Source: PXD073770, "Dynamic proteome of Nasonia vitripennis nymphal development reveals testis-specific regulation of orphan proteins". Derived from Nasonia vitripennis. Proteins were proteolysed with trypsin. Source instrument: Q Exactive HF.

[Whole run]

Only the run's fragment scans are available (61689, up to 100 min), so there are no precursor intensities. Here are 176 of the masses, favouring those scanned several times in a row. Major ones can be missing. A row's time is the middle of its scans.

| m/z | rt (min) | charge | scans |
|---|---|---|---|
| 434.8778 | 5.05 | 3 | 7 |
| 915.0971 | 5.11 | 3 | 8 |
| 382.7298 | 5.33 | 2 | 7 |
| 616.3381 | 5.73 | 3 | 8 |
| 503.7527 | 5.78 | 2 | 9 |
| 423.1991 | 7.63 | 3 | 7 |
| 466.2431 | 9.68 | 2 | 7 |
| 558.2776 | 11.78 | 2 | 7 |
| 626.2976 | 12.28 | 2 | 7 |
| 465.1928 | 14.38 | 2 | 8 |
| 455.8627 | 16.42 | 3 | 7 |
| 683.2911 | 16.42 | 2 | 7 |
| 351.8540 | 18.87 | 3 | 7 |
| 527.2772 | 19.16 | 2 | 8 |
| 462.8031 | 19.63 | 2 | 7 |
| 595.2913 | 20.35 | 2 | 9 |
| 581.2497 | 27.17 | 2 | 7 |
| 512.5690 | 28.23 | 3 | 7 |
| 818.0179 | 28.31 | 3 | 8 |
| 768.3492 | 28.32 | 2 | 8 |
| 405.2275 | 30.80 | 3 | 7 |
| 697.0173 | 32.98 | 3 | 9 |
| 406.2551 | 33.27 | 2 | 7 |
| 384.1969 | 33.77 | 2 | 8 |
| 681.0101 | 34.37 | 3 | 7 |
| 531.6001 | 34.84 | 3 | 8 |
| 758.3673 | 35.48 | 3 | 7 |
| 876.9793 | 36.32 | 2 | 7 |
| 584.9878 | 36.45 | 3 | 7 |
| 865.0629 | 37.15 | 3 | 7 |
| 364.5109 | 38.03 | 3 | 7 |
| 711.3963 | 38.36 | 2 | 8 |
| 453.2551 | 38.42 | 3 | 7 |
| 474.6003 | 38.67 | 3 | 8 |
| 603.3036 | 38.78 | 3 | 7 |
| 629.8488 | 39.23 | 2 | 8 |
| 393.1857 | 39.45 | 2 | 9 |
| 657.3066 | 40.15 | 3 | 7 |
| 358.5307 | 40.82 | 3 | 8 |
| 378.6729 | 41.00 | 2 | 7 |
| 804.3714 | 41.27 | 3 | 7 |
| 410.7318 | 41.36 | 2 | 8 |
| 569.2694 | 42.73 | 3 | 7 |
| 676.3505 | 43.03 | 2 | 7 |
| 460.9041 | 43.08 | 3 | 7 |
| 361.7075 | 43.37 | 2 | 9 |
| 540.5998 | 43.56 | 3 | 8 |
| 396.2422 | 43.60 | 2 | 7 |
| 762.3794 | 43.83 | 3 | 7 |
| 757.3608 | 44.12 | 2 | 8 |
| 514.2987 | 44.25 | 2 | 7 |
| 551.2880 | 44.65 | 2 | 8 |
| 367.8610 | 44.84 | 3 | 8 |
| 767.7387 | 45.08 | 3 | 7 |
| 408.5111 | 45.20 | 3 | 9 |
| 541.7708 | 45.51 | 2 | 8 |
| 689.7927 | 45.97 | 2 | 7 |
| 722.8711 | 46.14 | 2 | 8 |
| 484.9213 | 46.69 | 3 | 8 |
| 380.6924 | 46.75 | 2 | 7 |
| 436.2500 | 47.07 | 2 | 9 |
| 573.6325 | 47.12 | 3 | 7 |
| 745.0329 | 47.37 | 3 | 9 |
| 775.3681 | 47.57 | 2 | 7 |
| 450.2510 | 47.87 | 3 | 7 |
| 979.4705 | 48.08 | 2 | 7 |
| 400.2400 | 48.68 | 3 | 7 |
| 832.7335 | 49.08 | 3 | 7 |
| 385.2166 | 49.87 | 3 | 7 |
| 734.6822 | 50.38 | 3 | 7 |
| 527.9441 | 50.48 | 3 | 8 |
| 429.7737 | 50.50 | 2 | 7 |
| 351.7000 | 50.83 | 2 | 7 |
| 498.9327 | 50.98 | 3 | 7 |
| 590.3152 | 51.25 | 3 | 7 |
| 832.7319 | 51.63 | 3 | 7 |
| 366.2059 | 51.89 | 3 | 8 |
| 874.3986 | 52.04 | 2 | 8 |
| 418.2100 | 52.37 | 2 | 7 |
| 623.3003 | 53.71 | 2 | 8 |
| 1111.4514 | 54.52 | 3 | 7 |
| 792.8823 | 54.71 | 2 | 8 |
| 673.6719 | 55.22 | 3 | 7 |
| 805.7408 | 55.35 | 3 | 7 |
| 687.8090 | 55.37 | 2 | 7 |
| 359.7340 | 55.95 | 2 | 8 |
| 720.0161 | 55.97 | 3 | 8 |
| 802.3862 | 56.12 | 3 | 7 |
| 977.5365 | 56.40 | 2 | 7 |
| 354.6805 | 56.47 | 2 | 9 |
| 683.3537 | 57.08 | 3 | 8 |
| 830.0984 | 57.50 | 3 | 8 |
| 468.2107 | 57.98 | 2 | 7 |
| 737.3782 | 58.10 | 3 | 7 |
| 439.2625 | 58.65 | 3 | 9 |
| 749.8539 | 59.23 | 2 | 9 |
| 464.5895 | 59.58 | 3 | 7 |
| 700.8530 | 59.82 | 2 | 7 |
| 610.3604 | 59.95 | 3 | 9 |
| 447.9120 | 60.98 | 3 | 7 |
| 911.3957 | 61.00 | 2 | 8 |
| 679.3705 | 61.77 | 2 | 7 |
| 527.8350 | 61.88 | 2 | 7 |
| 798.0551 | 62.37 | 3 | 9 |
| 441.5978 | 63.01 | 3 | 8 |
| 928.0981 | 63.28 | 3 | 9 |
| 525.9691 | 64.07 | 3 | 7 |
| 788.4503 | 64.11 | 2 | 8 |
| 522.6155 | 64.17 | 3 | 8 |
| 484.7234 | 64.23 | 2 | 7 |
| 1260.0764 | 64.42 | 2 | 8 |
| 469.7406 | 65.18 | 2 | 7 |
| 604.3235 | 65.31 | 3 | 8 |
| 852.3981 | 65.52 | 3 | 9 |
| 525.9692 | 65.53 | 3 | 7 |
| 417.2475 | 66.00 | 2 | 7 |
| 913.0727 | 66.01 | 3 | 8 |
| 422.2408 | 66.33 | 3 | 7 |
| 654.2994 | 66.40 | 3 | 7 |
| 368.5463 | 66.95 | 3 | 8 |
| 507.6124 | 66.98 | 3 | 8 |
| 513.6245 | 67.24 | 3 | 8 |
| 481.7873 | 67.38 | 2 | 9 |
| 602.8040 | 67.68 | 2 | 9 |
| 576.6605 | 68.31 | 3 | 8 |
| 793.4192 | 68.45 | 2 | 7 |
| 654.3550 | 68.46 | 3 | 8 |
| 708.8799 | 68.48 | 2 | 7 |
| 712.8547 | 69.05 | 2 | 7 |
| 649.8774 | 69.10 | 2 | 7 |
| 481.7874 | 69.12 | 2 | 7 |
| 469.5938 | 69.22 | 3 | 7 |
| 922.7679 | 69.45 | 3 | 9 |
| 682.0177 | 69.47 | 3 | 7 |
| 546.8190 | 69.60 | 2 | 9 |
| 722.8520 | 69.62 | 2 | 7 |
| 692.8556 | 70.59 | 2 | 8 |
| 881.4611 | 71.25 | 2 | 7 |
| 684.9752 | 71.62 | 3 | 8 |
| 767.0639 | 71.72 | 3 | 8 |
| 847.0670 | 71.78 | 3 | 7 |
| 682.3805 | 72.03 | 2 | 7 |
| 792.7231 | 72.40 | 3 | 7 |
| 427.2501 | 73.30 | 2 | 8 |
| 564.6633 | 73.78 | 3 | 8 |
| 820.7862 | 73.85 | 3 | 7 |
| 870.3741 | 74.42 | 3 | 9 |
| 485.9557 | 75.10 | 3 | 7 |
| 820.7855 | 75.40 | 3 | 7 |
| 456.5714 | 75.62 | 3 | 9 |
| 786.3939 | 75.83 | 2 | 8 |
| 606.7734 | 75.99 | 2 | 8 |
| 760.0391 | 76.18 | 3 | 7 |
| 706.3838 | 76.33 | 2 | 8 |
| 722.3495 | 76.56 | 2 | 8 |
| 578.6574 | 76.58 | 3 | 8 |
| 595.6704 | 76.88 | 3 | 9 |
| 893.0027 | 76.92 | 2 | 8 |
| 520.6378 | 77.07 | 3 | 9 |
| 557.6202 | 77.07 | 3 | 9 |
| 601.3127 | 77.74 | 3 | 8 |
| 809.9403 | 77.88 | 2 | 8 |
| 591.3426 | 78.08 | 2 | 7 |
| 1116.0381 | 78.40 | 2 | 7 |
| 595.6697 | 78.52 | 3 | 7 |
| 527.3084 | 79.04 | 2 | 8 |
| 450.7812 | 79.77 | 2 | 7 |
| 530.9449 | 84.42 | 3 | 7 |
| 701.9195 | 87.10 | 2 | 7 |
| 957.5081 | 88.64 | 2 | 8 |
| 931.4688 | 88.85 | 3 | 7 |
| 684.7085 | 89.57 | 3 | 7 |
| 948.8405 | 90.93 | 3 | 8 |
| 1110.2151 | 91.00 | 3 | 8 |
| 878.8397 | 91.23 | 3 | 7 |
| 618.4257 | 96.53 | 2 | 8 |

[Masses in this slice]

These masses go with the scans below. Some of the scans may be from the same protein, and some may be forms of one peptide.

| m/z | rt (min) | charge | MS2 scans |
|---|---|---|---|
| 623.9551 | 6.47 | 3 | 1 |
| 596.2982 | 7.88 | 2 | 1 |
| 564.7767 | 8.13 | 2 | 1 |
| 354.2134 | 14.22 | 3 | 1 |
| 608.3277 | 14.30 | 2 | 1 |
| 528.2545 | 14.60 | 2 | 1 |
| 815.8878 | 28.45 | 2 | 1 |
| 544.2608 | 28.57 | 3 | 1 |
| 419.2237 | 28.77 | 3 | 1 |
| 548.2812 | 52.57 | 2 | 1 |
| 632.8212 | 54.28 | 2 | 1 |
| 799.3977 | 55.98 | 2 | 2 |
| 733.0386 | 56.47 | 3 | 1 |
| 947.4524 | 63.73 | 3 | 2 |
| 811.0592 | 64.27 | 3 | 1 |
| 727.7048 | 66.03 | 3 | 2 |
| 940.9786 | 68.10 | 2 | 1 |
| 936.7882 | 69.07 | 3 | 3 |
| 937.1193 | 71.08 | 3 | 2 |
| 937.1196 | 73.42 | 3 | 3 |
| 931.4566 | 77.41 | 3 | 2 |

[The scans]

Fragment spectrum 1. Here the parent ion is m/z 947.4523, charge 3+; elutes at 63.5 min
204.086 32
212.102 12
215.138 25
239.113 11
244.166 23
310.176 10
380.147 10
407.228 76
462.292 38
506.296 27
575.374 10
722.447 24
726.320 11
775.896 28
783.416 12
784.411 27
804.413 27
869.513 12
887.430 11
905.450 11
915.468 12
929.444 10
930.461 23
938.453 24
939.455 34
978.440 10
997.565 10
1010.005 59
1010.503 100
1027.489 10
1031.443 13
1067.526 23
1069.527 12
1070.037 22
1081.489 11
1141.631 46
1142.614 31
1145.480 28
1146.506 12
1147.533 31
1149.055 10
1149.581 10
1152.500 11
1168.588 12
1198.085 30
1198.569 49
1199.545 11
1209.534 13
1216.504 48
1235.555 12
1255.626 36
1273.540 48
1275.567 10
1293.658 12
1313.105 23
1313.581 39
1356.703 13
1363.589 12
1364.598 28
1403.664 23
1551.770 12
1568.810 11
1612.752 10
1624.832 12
Fragment matches: internal GPG = 212.102; b2+ = 239.113; y4+ = 462.292; y5+ = 575.374; y6+ = 722.447; b7+ = 726.320; y14-NH3++ = 775.896; y14++ = 784.411; y15-NH3++ = 804.413; y7+ = 869.513; y17++ = 905.450; y8+ = 997.565; b10+ = 1031.443; y10+ = 1141.631; b11+ = 1145.480; b13-CH4SO+ = 1209.534; b12+ = 1216.504; b13+ = 1273.540; y12+ = 1356.703; y15+ = 1624.832
Top candidate: HTGPGIM[+31.9898]SM[+15.9949]ANAGPNTNGSQFFITTIK
Match probability: 0.85
Source protein: Peptidyl-prolyl cis-trans isomerase (100114083, K7IM71)

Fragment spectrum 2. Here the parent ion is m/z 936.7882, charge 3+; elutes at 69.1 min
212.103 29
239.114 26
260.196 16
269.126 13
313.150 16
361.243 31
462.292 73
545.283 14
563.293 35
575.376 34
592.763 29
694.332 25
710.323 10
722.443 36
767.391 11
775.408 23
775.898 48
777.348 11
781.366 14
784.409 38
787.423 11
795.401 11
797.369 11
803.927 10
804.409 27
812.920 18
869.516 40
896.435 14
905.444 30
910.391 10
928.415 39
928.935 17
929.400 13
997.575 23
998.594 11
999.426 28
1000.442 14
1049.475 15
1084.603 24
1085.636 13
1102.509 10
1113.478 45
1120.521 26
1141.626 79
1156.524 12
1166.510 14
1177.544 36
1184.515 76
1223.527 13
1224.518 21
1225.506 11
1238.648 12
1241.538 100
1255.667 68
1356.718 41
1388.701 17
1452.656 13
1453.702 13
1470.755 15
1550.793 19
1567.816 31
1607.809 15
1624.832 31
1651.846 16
Compared with scan 1, the neutral mass is about 31.99 Da lighter. The peaks in common include scan 1's y5+, y6+, y7+, y8+, y10+, y12+, y14++ and y15+. Shifted by that mass: scan 1's b7+ to 694.332, b11+ to 1113.478, b12+ to 1184.515, b13+ to 1241.538.
Fragment matches: internal PN = 212.103; b2+ = 239.114; y2+ = 260.196; internal GPN = 269.126; internal PNT = 313.150; y3+ = 361.243; y4+ = 462.292; b6-H2O+ = 545.283; b6+ = 563.293; y5+ = 575.376; b12++ = 592.763; b7+ = 694.332; y6+ = 722.443; y14-H2O++ = 775.408; y14-NH3++ = 775.898; b16++ = 777.348; b8+ = 781.366; y14++ = 784.409; y15-NH3++ = 804.409; y15++ = 812.920; y7+ = 869.516; b9-H2O+ = 910.391; y8+ = 997.575; b11-CH4SO+ = 1049.475; y9+ = 1084.603; b11+ = 1113.478; b12-CH4SO+ = 1120.521; y10+ = 1141.626; a12+ = 1156.524; b12-H2O+ = 1166.510; b13-CH4SO+ = 1177.544; b12+ = 1184.515; b13-H2O+ = 1223.527; b13-NH3+ = 1224.518; y11-NH3+ = 1238.648; b13+ = 1241.538; y11+ = 1255.667; y12+ = 1356.718; y13+ = 1470.755; y14-NH3+ = 1550.793; y14+ = 1567.816; y15-NH3+ = 1607.809; y15+ = 1624.832
Top candidate: HTGPGIMSM[+15.9949]ANAGPNTNGSQFFITTIK
Match probability: 0.90
Runners-up: HTGPGIM[+15.9949]SMANAGPNTNGSQFFITTIK, 0.05
Positional isomers that this scan does not fully resolve.
Source protein: Peptidyl-prolyl cis-trans isomerase (100114083, K7IM71)

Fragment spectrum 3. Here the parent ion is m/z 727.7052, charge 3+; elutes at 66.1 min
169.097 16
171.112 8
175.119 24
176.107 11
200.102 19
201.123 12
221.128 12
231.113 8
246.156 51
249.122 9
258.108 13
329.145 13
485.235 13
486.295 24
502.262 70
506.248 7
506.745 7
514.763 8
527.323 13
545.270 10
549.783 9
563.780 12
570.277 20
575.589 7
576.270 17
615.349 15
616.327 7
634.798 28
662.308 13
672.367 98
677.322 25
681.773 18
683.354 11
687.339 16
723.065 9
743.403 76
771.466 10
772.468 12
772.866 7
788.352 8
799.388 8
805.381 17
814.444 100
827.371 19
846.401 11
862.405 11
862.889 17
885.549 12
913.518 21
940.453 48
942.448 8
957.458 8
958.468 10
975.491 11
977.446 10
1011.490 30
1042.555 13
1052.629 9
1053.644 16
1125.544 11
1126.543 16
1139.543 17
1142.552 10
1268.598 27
Fragment matches: internal VA = 171.112; y1+ = 175.119; internal AQ = 200.102; internal TV = 201.123; internal QE = 258.108; internal AQE = 329.145; y4-NH3+ = 485.235; y4+ = 502.262; b10++ = 506.248; b10++ isotope = 506.745; b11++ = 570.277; y5+ = 615.349; b12++ = 634.798; y6+ = 672.367; y7+ = 743.403; y8+ = 814.444; b8+ = 827.371; y9+ = 913.518; b9+ = 940.453; b10+ = 1011.490; y10+ = 1042.555; b11+ = 1139.543; b12+ = 1268.598
Top candidate: AAETVHSMIAQEVAAGIPTER
Match probability: 0.99
Source protein: palmitoyl-protein hydrolase (A0A7M7G4V1)

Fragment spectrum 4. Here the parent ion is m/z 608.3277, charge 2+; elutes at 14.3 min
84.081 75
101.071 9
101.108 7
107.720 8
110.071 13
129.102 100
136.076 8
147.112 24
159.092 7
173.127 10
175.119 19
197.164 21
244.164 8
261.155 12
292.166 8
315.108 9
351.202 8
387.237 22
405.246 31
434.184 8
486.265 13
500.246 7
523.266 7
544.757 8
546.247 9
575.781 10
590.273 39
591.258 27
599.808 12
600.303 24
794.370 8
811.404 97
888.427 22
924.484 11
Fragment matches: Imm-K-NH3 = 84.081; Imm-Q = 101.071; a1+ = 101.108; y1-H2O+ = 129.102; Imm-Y = 136.076; y1+ = 147.112; y2+ = 261.155; b2+ = 292.166; b3-H2O+ = 387.237; b3+ = 405.246; y4+ = 486.265; prec-NH3++ = 599.808; y5+ = 600.303; y7-NH3+ = 794.370; y7+ = 811.404; y8+ = 924.484
Top candidate: KYIPNNPQNK
Match probability: 0.99
Source protein: CCHC-type domain-containing protein (A0A7M7Q1B0)

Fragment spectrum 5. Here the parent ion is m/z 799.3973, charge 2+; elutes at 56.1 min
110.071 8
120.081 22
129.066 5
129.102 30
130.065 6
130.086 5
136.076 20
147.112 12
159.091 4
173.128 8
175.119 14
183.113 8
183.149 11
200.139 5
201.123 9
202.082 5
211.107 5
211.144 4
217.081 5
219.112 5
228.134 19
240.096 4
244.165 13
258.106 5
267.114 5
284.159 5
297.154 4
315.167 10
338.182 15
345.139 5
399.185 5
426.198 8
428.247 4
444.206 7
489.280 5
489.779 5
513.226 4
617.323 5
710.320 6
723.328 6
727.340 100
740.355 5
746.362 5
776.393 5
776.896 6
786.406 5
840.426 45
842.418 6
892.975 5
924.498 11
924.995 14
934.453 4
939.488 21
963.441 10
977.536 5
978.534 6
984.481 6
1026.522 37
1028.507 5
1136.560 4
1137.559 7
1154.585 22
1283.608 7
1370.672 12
Fragment matches: Imm-Y = 136.076; y1+ = 175.119; internal IP-CO = 183.149; a2+ = 200.139; internal NS = 202.082; b2-NH3+ = 211.107; internal IP = 211.144; internal SE = 217.081; b2+ = 228.134; internal EQ-H2O = 240.096; internal EQ = 258.106; b3-H2O+ = 297.154; b3+ = 315.167; y2+ = 338.182; internal SEQ = 345.139; b4-H2O+ = 426.198; internal QSVI = 428.247; b4+ = 444.206; y5-NH3+ = 710.320; y5+ = 727.340; b7-H2O+ = 740.355; y6+ = 840.426; y7+ = 939.488; y8+ = 1026.522; y9-H2O+ = 1136.560; y9-NH3+ = 1137.559; y9+ = 1154.585; y11+ = 1370.672
Top candidate: LNSEQSVIPYEYR
Match probability: 0.99
Source protein: Transmembrane 9 superfamily member (A0A7M7H5Y5)

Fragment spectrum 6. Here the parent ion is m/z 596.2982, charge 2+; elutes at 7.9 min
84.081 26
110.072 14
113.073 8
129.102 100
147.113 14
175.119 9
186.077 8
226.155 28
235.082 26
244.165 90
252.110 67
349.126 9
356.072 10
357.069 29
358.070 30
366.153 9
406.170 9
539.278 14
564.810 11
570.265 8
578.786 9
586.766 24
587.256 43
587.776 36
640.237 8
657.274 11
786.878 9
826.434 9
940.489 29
Fragment matches: Imm-K-NH3 = 84.081; Imm-H = 110.072; y1-H2O+ = 129.102; y1+ = 147.113; y2-H2O+ = 226.155; b2-NH3+ = 235.082; y2+ = 244.165; b2+ = 252.110; b3-NH3+ = 349.126; b3+ = 366.153; internal NQY = 406.170; y8++ = 539.278; b5+ = 657.274; y7+ = 940.489
Top candidate: NHNQYYKPK
Match probability: 0.99
Source protein: CCHC-type domain-containing protein (A0A7M7Q1B0)

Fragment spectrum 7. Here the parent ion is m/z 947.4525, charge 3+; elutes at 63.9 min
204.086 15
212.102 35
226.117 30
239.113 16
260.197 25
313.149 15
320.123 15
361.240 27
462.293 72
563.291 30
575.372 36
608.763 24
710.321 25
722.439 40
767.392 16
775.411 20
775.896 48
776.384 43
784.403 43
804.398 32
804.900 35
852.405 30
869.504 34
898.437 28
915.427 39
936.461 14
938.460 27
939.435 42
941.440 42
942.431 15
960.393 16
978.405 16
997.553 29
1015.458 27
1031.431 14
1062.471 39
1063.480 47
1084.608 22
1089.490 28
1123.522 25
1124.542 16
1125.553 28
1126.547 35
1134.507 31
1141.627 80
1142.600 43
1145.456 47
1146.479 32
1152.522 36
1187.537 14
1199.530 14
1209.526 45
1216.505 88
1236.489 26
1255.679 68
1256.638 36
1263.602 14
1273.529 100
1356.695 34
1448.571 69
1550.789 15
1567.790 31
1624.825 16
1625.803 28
The same precursor as scan 1 and at about the same time. A modification may sit on another residue here, which would move the fragments between the two sites. Recurring here: that scan's y5+, y6+, y7+, y8+, y10+, y12+, y14++ and y15+.
Fragment matches: internal PN = 212.102; internal AGP = 226.117; b2+ = 239.113; y2+ = 260.197; internal PNT = 313.149; y3+ = 361.240; y4+ = 462.293; b6+ = 563.291; y5+ = 575.372; b12++ = 608.763; b7+ = 710.321; y6+ = 722.439; y14-H2O++ = 775.411; y14-NH3++ = 775.896; y14++ = 784.403; y15-NH3++ = 804.398; y15-NH3++ isotope = 804.900; y7+ = 869.504; prec-H2O+++ = 941.440; b9+ = 960.393; y8+ = 997.553; b10+ = 1031.431; y9+ = 1084.608; y10+ = 1141.627; b11+ = 1145.456; y22-NH3++ = 1187.537; b13-CH4SO+ = 1209.526; b12+ = 1216.505; y11+ = 1255.679; b13+ = 1273.529; y12+ = 1356.695; y14-NH3+ = 1550.789; y14+ = 1567.790; y15+ = 1624.825
Top candidate: HTGPGIM[+15.9949]SM[+31.9898]ANAGPNTNGSQFFITTIK
Match probability: 0.90
Source protein: Peptidyl-prolyl cis-trans isomerase (100114083, K7IM71)

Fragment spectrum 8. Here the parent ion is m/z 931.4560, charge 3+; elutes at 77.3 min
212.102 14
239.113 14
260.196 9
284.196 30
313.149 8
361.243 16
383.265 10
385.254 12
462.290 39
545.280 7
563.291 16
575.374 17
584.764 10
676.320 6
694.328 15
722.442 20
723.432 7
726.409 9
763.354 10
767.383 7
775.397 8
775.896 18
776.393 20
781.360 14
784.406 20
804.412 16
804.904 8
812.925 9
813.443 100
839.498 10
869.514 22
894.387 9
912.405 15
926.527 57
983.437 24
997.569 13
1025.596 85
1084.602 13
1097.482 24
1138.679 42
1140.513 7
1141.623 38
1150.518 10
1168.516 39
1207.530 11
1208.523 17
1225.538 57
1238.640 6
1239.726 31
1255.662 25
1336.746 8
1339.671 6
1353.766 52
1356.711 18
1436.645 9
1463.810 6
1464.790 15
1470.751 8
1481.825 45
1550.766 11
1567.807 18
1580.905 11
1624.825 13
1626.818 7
Against scan 2, this peptide measures about 16.00 Da lighter. Recurring here: scan 2's y10+, y11+, y12+, y13+, y14+, y14++, y15+ and y15++. Shifted by that mass, divided by the ion's charge: scan 2's b11+ to 1097.482, b12+ to 1168.516, b12++ to 584.764, b13+ to 1225.538.
Fragment matches: internal PN = 212.102; b2+ = 239.113; y2+ = 260.196; internal PNT = 313.149; y3+ = 361.243; y4+ = 462.290; b6-H2O+ = 545.280; b6+ = 563.291; y5+ = 575.374; b12++ = 584.764; b7-H2O+ = 676.320; b7+ = 694.328; y6+ = 722.442; b8-H2O+ = 763.354; y14-H2O++ = 775.397; y14-NH3++ = 775.896; y14-NH3++ isotope = 776.393; b8+ = 781.360; y14++ = 784.406; y15++ = 812.925; y7+ = 869.514; b9-H2O+ = 894.387; b9+ = 912.405; b10+ = 983.437; y8+ = 997.569; y9+ = 1084.602; b11+ = 1097.482; y10+ = 1141.623; b12-H2O+ = 1150.518; b12+ = 1168.516; b13-H2O+ = 1207.530; b13-NH3+ = 1208.523; b13+ = 1225.538; y11-NH3+ = 1238.640; y11+ = 1255.662; y12+ = 1356.711; b15+ = 1436.645; y13+ = 1470.751; y14-NH3+ = 1550.766; y14+ = 1567.807; y15+ = 1624.825
Top candidate: HTGPGIMSMANAGPNTNGSQFFITTIK
Match probability: 0.99
Source protein: Peptidyl-prolyl cis-trans isomerase (100114083, K7IM71)

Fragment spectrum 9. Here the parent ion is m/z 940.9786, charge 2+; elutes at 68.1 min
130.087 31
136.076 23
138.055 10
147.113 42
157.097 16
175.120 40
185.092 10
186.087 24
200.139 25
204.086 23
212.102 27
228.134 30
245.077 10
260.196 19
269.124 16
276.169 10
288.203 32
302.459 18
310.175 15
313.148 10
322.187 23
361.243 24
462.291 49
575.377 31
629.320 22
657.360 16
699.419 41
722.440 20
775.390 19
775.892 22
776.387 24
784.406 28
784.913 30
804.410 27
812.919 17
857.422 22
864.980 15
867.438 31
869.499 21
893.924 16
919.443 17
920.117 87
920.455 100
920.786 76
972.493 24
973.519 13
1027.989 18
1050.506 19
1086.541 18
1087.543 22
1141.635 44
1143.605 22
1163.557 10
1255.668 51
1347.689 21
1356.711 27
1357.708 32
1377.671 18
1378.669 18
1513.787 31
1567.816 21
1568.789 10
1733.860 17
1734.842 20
Against scan 8, the neutral mass is about 911.40 Da lighter. Recurring here: scan 8's y4+, y5+, y6+, y11+, y12+, y14+, y14++ and y15++.
Fragment matches: y1-NH3+ = 130.087; y1+ = 147.113; b2+ = 186.087; y2+ = 260.196; internal GPN = 269.124; internal PNT = 313.148; y3+ = 361.243; y4+ = 462.291; y5+ = 575.377; y6+ = 722.440; y14-NH3++ = 775.892; y14-NH3++ isotope = 776.387; y14++ = 784.406; y14++ isotope = 784.913; y15-NH3++ = 804.410; y15++ = 812.919; y11+ = 1255.668; y12+ = 1356.711; y12+ isotope = 1357.708; y14+ = 1567.816; b17+ = 1734.842
Top candidate: ANAGPNTNGSQFFITTIK
Match probability: 0.99
Source protein: Peptidyl-prolyl cis-trans isomerase (100114083, K7IM71)

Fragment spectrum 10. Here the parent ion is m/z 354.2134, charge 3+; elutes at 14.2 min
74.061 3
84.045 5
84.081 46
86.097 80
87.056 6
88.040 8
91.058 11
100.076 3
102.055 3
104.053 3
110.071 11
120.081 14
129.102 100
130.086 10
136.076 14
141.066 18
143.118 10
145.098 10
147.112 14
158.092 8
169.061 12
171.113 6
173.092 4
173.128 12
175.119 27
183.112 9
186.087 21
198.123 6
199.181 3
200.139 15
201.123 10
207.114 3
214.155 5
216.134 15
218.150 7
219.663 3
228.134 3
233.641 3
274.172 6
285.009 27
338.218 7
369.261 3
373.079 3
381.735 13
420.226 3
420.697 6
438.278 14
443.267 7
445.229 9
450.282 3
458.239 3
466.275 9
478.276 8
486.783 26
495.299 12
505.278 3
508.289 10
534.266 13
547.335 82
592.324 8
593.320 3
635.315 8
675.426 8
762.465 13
Fragment matches: Imm-K-NH3 = 84.081; Imm-L/I = 86.097; Imm-N = 87.056; Imm-F = 120.081; a2+ = 158.092; b2-NH3+ = 169.061; internal LS-CO = 173.128; y1+ = 175.119; internal LS-H2O = 183.112; b2+ = 186.087; internal SK-H2O = 198.123; internal NL-CO = 200.139; internal LS = 201.123; internal SK = 216.134; internal NL = 228.134; y4++ = 274.172; y5++ = 338.218; y6++ = 381.735; y7++ = 438.278; y3+ = 450.282; y8-NH3++ = 486.783; y8++ = 495.299; y4+ = 547.335; y5+ = 675.426; y6+ = 762.465
Top candidate: ANLSKPFKR
Match probability: 0.99
Source protein: CCHC-type domain-containing protein (A0A7M7Q1B0)

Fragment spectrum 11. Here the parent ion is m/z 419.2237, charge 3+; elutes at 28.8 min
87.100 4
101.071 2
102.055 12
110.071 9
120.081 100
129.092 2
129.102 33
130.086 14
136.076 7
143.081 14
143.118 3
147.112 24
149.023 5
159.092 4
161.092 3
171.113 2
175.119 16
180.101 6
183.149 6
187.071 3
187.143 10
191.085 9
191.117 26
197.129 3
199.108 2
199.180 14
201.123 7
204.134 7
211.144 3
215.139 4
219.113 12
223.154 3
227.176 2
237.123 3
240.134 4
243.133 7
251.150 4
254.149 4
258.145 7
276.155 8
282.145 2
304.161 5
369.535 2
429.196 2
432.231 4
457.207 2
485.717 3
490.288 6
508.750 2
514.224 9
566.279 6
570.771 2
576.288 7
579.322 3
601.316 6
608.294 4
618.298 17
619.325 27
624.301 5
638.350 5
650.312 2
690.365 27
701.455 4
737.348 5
Fragment matches: none
Top candidate: no peptide assigned

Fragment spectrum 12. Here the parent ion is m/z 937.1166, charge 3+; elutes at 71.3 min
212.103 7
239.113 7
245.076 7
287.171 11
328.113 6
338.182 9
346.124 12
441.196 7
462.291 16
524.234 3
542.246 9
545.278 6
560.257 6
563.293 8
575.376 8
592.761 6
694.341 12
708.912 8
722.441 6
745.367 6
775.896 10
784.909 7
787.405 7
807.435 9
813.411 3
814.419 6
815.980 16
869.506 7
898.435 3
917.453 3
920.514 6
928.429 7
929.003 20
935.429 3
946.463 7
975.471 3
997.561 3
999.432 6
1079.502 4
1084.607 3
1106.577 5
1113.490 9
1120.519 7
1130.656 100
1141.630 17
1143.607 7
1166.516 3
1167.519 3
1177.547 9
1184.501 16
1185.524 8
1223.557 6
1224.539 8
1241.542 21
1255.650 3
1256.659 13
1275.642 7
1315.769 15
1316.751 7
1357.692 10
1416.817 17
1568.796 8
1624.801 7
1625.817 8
Relative to scan 2, the neutral mass is about 0.99 Da heavier. Recurring here: scan 2's b13+, y4+, y5+, y6+, y7+, y8+, y9+ and y10+. Shifted by that mass, divided by the ion's charge: scan 2's y11+ to 1256.659, y12+ to 1357.692, y14+ to 1568.796, y14++ to 784.909, y15+ to 1625.817.
Fragment matches: internal GPG = 212.103; b2+ = 239.113; y4+ = 462.291; b6-H2O+ = 545.278; b6+ = 563.293; y5+ = 575.376; b12++ = 592.761; b7+ = 694.341; y6+ = 722.441; y14-H2O++ = 775.896; y14++ = 784.909; y15++ = 813.411; y7+ = 869.506; y8+ = 997.561; b10+ = 999.432; y9+ = 1084.607; b11+ = 1113.490; b12-CH4SO+ = 1120.519; y10+ = 1141.630; b12-H2O+ = 1166.516; b12-H2O+ isotope = 1167.519; b13-CH4SO+ = 1177.547; b12+ = 1184.501; b13+ = 1241.542; y11+ = 1256.659; y12+ = 1357.692; y14+ = 1568.796; y15+ = 1625.817
Top candidate: HTGPGIMSM[+15.9949]ANAGPNTN[+0.9840]GSQFFITTIK
Match probability: 0.90
Runners-up: HTGPGIM[+15.9949]SMANAGPNTN[+0.9840]GSQFFITTIK, 0.05
Positional isomers that this scan does not fully resolve.
Source protein: Peptidyl-prolyl cis-trans isomerase (100114083, K7IM71)

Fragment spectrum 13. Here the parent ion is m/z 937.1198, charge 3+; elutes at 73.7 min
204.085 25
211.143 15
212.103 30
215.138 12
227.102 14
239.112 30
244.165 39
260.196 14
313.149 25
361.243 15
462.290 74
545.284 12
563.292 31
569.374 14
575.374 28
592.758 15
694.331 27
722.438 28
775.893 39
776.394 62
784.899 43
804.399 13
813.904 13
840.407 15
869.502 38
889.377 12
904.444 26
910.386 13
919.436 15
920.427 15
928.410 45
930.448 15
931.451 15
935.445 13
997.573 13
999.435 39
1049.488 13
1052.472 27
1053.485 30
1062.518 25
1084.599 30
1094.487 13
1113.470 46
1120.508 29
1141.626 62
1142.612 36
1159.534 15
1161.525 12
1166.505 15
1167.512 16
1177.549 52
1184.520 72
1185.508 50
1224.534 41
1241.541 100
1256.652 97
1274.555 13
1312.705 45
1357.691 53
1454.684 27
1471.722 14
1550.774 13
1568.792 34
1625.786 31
Same precursor as scan 12, but 2 min later. Shared peaks include scan 12's y8+, y9+, y10+, y11+, y12+, y14+, y14++ and y15+.
Fragment matches: internal PN = 212.103; internal IT = 215.138; b2+ = 239.112; y2+ = 260.196; internal PNT = 313.149; y3+ = 361.243; y4+ = 462.290; b6-H2O+ = 545.284; b6+ = 563.292; y5+ = 575.374; b12++ = 592.758; b7+ = 694.331; y6+ = 722.438; y14-H2O++ = 775.893; y14-NH3++ = 776.394; y14++ = 784.899; y15-H2O++ = 804.399; y16-NH3++ = 840.407; y7+ = 869.502; b9-H2O+ = 910.386; b9+ = 928.410; prec-NH3+++ = 931.451; y8+ = 997.573; b10+ = 999.435; y20-H2O++ = 1049.488; y9+ = 1084.599; b11+ = 1113.470; y10+ = 1141.626; b12-H2O+ = 1166.505; b12-NH3+ = 1167.512; b12+ = 1184.520; b13-NH3+ = 1224.534; b13+ = 1241.541; y11+ = 1256.652; y12+ = 1357.691; y13+ = 1471.722; y14-H2O+ = 1550.774; y14+ = 1568.792; y15+ = 1625.786
Top candidate: HTGPGIMSM[+15.9949]ANAGPNTN[+0.9840]GSQFFITTIK
Match probability: 0.85
Runners-up: HTGPGIM[+15.9949]SMANAGPNTN[+0.9840]GSQFFITTIK, 0.10
Positional isomers that this scan does not fully resolve.
Source protein: Peptidyl-prolyl cis-trans isomerase (100114083, K7IM71)

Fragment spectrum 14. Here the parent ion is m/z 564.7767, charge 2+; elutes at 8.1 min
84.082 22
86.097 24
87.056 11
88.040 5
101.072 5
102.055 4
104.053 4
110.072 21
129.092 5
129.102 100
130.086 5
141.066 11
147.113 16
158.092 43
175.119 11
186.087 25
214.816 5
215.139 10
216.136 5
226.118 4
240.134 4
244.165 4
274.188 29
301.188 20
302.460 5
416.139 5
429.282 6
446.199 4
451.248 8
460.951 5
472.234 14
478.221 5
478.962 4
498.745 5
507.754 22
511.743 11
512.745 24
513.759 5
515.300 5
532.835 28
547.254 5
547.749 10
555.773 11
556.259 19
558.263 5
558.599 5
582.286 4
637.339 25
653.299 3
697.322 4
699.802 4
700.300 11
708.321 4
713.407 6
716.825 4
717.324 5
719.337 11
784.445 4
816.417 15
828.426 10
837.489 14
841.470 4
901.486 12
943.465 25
Fragment matches: Imm-K-NH3 = 84.082; a1+ = 87.056; Imm-D = 88.040; Imm-H = 110.072; y1-H2O+ = 129.102; y1-NH3+ = 130.086; y1+ = 147.113; a2+ = 158.092; b2+ = 186.087; y2+ = 244.165; y3+ = 301.188; b4+ = 416.139; y4+ = 429.282; y8++ = 472.234; y9-H2O++ = 498.745; y9++ = 507.754; prec-H2O++ = 555.773; prec-NH3++ = 556.259; y6+ = 713.407; y7+ = 828.426; y8+ = 943.465
Top candidate: NADDFHKGPK
Match probability: 0.99
Source protein: CCHC-type domain-containing protein (A0A7M7Q1B0)

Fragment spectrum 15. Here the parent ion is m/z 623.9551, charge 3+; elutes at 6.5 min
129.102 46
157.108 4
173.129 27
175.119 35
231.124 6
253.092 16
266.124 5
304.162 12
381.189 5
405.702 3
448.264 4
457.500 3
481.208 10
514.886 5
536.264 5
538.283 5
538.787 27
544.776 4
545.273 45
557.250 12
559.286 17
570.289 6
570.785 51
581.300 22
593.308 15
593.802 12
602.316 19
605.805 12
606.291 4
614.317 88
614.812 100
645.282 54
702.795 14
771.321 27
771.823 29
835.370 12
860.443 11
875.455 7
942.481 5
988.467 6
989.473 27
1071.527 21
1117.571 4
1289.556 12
Fragment matches: y1-H2O+ = 129.102; a2+ = 173.129; internal KHD = 381.189; b4-H2O+ = 448.264; y4+ = 481.208; y14+++ = 557.250; b5+ = 581.300; y11++ = 645.282; y12++ = 702.795; y13++ = 771.321; y13++ isotope = 771.823; y14++ = 835.370; y11+ = 1289.556
Top candidate: SIKHDPNDRNPDC[+57.0215]SSK
Match probability: 0.90
Source protein: Transmembrane 9 superfamily member (A0A7M7H5Y5)

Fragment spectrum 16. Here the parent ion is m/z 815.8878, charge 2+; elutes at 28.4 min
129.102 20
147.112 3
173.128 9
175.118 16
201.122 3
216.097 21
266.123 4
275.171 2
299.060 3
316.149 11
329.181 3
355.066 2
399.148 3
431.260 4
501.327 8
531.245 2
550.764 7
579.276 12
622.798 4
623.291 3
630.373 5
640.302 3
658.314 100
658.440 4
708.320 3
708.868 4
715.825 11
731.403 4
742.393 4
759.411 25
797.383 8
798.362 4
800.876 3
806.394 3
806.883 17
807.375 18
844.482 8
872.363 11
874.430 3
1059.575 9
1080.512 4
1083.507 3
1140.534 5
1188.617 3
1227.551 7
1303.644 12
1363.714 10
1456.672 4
Fragment matches: a2+ = 173.128; y1+ = 175.118; b2+ = 201.122; internal ASG = 216.097; b3+ = 316.149; internal GPED = 399.148; y4+ = 501.327; b6+ = 531.245; y9++ = 550.764; y10++ = 579.276; y11++ = 622.798; y5+ = 630.373; y12++ = 658.314; y13++ = 715.825; y6-NH3+ = 742.393; y6+ = 759.411; prec-H2O++ = 806.883; prec-NH3++ = 807.375; b9+ = 872.363; y7+ = 874.430; y9-NH3+ = 1083.507; y10-NH3+ = 1140.534; y11-NH3+ = 1227.551; b14+ = 1456.672
Top candidate: SLDASGPEDEEGIRR
Match probability: 0.99
Source protein: palmitoyl-protein hydrolase (A0A7M7G4V1)

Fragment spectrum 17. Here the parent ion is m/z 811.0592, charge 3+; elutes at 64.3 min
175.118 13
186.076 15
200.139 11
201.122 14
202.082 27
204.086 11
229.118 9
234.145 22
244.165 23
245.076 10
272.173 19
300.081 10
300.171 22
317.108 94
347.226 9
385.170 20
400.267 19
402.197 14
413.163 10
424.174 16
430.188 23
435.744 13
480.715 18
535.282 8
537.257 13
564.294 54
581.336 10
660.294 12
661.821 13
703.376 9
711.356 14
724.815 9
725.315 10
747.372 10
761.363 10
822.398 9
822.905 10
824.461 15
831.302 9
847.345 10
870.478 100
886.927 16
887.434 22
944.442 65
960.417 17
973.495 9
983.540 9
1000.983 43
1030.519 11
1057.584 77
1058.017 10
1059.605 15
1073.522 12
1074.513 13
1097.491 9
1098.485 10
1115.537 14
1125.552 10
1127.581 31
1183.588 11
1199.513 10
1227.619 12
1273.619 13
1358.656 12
Fragment matches: b2+ = 202.082; y2+ = 234.145; b3-NH3+ = 300.081; b3+ = 317.108; y3+ = 347.226; a4+ = 402.197; b4-NH3+ = 413.163; b4+ = 430.188; y14++ = 822.398; y14++ isotope = 822.905; y15++ = 886.927; y15++ isotope = 887.434; y16++ = 944.442; y17++ = 1000.983; y9+ = 1057.584
Top candidate: SNDLLDEEDDNIPKEENLISK with an M+1 precursor
Match probability: 0.90
Source protein: CCHC-type domain-containing protein (A0A7M7Q1B0)

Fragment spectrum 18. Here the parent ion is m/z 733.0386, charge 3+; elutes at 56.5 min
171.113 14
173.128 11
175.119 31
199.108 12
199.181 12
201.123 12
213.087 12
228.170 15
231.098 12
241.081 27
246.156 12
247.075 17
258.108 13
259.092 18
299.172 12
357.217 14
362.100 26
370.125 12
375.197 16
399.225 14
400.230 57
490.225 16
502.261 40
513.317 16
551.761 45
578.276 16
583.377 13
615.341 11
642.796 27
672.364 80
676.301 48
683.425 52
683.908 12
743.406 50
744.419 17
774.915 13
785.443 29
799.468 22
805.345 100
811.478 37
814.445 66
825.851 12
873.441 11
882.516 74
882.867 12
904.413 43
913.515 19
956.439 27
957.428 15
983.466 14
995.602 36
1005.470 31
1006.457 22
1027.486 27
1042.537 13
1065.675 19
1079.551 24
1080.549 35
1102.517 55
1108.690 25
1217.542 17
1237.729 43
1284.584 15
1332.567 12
Against scan 3, the neutral mass is about 16.00 Da heavier. Recurring here: that scan's y1+, y4+, y5+, y6+, y7+, y8+, y9+ and y10+. Shifted by that mass, divided by the ion's charge: scan 3's b9+ to 956.439, b10+ to 1027.486, b11++ to 578.276, b12+ to 1284.584, b12++ to 642.796.
Fragment matches: y1+ = 175.119; y5-H2O++ = 299.172; y4+ = 502.261; b11++ = 578.276; y5+ = 615.341; b12++ = 642.796; y6+ = 672.364; y7+ = 743.406; y8+ = 814.445; y9+ = 913.515; b9+ = 956.439; b10+ = 1027.486; y10+ = 1042.537; b12+ = 1284.584
Top candidate: AAETVHSM[+15.9949]IAQEVAAGIPTER
Match probability: 0.99
Source protein: palmitoyl-protein hydrolase (A0A7M7G4V1)
Looks chimeric with: VKELLAQGLLPQR, 2+, precursor 732.95. Ions: b2+ = 228.170; y3+ = 400.230; y4+ = 513.317; b5+ = 583.377; y7+ = 811.478; y8+ = 882.516; y9+ = 995.602; y11+ = 1237.729

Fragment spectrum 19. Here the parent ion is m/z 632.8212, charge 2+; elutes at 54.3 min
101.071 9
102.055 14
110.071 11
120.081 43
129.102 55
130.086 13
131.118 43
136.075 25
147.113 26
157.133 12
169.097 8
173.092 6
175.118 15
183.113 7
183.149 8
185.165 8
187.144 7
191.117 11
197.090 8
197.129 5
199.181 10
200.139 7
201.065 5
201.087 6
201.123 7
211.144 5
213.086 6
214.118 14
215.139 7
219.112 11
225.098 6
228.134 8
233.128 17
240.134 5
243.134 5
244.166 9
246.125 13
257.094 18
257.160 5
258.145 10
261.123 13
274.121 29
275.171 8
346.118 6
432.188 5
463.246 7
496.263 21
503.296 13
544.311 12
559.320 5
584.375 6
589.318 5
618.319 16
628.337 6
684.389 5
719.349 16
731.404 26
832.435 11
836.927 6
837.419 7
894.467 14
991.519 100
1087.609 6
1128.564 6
Fragment matches: Imm-Y = 136.075; y1+ = 175.118; a2+ = 246.125; b2+ = 274.121; y8++ = 496.263; y4+ = 503.296; y5+ = 618.319; y6+ = 731.404; y7+ = 894.467; y8+ = 991.519
Top candidate: LC[+57.0215]PYLDTINR
Match probability: 0.99
Source protein: Ubiquitin carboxyl-terminal hydrolase 39 (A0A7M7LJB6)

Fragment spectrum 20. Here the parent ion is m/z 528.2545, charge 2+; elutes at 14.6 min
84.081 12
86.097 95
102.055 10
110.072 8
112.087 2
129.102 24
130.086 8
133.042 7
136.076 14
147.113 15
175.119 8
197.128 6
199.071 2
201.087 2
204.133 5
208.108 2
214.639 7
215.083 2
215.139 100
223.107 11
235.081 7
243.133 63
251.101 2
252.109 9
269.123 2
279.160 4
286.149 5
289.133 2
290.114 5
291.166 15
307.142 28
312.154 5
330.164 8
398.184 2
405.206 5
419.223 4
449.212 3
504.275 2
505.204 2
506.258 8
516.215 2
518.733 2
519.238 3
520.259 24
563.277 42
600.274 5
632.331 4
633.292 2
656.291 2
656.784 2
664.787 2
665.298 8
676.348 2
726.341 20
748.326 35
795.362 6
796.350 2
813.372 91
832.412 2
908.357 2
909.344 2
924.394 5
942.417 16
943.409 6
Fragment matches: Imm-K-NH3 = 84.081; Imm-L/I = 86.097; Imm-E = 102.055; y1-H2O+ = 129.102; y1-NH3+ = 130.086; Imm-Y = 136.076; y1+ = 147.113; y2+ = 204.133; a2+ = 215.139; internal SY-CO = 223.107; b2+ = 243.133; internal SY = 251.101; y3+ = 291.166; b3-H2O+ = 312.154; b3+ = 330.164; y8-H2O++ = 398.184; y4+ = 419.223; y5+ = 506.258; y6+ = 563.277; y7+ = 726.341; y8-H2O+ = 795.362; y8-NH3+ = 796.350; y8+ = 813.372; y9+ = 942.417
Top candidate: LESYGSQSGK
Match probability: 0.99
Source protein: Peptidyl-prolyl cis-trans isomerase (100114083, K7IM71)

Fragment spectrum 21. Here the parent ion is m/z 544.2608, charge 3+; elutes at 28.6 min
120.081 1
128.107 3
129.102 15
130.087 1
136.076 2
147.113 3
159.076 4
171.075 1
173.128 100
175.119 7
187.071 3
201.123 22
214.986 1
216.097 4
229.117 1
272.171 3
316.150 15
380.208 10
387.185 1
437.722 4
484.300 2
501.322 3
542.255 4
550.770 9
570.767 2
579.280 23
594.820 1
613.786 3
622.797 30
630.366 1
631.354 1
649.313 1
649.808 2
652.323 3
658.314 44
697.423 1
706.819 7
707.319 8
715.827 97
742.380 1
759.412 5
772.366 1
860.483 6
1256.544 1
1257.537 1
The same neutral mass as scan 16, in a different charge state and at about the same time. Recurring here: that scan's y4+, y5+, y6+, y9++, y10++, y11++, y12++ and y13++.
Fragment matches: internal AS = 159.076; a2+ = 173.128; y1+ = 175.119; internal DA = 187.071; b2+ = 201.123; internal ASG = 216.097; internal LD = 229.117; b3+ = 316.150; y6++ = 380.208; b4+ = 387.185; y7++ = 437.722; y4-NH3+ = 484.300; y4+ = 501.322; y9-NH3++ = 542.255; y9++ = 550.770; y10-NH3++ = 570.767; y10++ = 579.280; y11-H2O++ = 613.786; y11++ = 622.797; y5+ = 630.366; y12-H2O++ = 649.313; y12++ = 658.314; y13-H2O++ = 706.819; y13-NH3++ = 707.319; y13++ = 715.827; y6-NH3+ = 742.380; y6+ = 759.412; y14++ = 772.366
Top candidate: SLDASGPEDEEGIRR
Match probability: 0.99
Source protein: palmitoyl-protein hydrolase (A0A7M7G4V1)

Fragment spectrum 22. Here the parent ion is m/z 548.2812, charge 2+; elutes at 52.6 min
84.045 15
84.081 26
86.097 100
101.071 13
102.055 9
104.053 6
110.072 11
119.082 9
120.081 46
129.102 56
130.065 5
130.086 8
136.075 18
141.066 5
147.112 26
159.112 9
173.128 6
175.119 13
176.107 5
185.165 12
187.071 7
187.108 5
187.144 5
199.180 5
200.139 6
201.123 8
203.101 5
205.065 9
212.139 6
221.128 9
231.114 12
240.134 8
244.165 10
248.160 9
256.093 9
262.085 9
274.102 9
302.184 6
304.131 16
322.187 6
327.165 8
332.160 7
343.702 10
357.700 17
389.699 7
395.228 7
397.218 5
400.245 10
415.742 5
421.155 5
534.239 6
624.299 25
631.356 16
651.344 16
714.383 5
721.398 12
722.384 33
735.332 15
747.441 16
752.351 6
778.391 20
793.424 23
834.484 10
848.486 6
Fragment matches: Imm-E-H2O = 84.045; Imm-L/I = 86.097; Imm-E = 102.055; Imm-F = 120.081; y1+ = 175.119; b2+ = 187.071; b3-H2O+ = 256.093; b3+ = 274.102; y2+ = 322.187; y5+ = 651.344; y6+ = 722.384
Top candidate: ADSVASLEFR with an M+1 precursor
Match probability: 0.85
Source protein: F-BAR domain only protein 2 (A0A7M7J2U1)

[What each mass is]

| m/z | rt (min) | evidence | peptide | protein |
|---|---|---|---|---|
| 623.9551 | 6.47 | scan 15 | SIKHDPNDRNPDC[+57.0215]SSK | Transmembrane 9 superfamily member (A0A7M7H5Y5) |
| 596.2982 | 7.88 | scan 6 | NHNQYYKPK | CCHC-type domain-containing protein (A0A7M7Q1B0) |
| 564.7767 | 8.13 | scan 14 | NADDFHKGPK | CCHC-type domain-containing protein (A0A7M7Q1B0) |
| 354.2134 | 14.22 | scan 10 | ANLSKPFKR | CCHC-type domain-containing protein (A0A7M7Q1B0) |
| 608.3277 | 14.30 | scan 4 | KYIPNNPQNK | CCHC-type domain-containing protein (A0A7M7Q1B0) |
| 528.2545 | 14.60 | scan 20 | LESYGSQSGK | Peptidyl-prolyl cis-trans isomerase (K7IM71) |
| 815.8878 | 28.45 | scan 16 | SLDASGPEDEEGIRR | palmitoyl-protein hydrolase (A0A7M7G4V1) |
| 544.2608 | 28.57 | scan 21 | SLDASGPEDEEGIRR | palmitoyl-protein hydrolase (A0A7M7G4V1) |
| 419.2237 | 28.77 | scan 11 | unknown | - |
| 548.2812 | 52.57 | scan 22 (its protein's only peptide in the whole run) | ADSVASLEFR with an M+1 precursor | F-BAR domain only protein 2 (A0A7M7J2U1) (rests on one peptide) |
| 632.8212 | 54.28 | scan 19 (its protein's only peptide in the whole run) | LC[+57.0215]PYLDTINR | Ubiquitin carboxyl-terminal hydrolase 39 (A0A7M7LJB6) (rests on one peptide) |
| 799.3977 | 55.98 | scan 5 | LNSEQSVIPYEYR | Transmembrane 9 superfamily member (A0A7M7H5Y5) |
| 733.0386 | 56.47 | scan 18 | AAETVHSM[+15.9949]IAQEVAAGIPTER | palmitoyl-protein hydrolase (A0A7M7G4V1) |
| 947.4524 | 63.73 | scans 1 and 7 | HTGPGIM[+15.9949]SM[+31.9898]ANAGPNTNGSQFFITTIK | Peptidyl-prolyl cis-trans isomerase (K7IM71) |
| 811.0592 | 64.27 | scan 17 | SNDLLDEEDDNIPKEENLISK with an M+1 precursor | CCHC-type domain-containing protein (A0A7M7Q1B0) |
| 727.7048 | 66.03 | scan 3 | AAETVHSMIAQEVAAGIPTER | palmitoyl-protein hydrolase (A0A7M7G4V1) |
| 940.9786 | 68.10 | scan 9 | ANAGPNTNGSQFFITTIK | Peptidyl-prolyl cis-trans isomerase (K7IM71) |
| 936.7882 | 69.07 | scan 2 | HTGPGIMSM[+15.9949]ANAGPNTNGSQFFITTIK (site uncertain) | Peptidyl-prolyl cis-trans isomerase (K7IM71) |
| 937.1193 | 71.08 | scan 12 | HTGPGIMSM[+15.9949]ANAGPNTN[+0.9840]GSQFFITTIK (site uncertain) | Peptidyl-prolyl cis-trans isomerase (K7IM71) |
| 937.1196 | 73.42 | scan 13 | HTGPGIMSM[+15.9949]ANAGPNTN[+0.9840]GSQFFITTIK (site uncertain) | Peptidyl-prolyl cis-trans isomerase (K7IM71) |
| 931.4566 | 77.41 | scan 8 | HTGPGIMSMANAGPNTNGSQFFITTIK | Peptidyl-prolyl cis-trans isomerase (K7IM71) |

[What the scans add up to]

- Scans 1, 2, 7, 8, 9, 12, 13 and 20: 3 peptides of Peptidyl-prolyl cis-trans isomerase (100114083, K7IM71). These scans cover residues 92-118 and 142-151 of its 165 residues.
- Scans 3, 16, 18 and 21: 2 peptides of palmitoyl-protein hydrolase (A0A7M7G4V1). These scans cover residues 83-118 of its 230 residues.
- Scans 4, 6, 10, 14 and 17: 5 peptides of CCHC-type domain-containing protein (A0A7M7Q1B0). These scans cover residues 166-186, 197-206, 278-287, 302-310 and 320-328 of its 350 residues.
- Scans 5 and 15: 2 peptides of Transmembrane 9 superfamily member (A0A7M7H5Y5). These scans cover residues 50-62 and 231-246 of its 664 residues.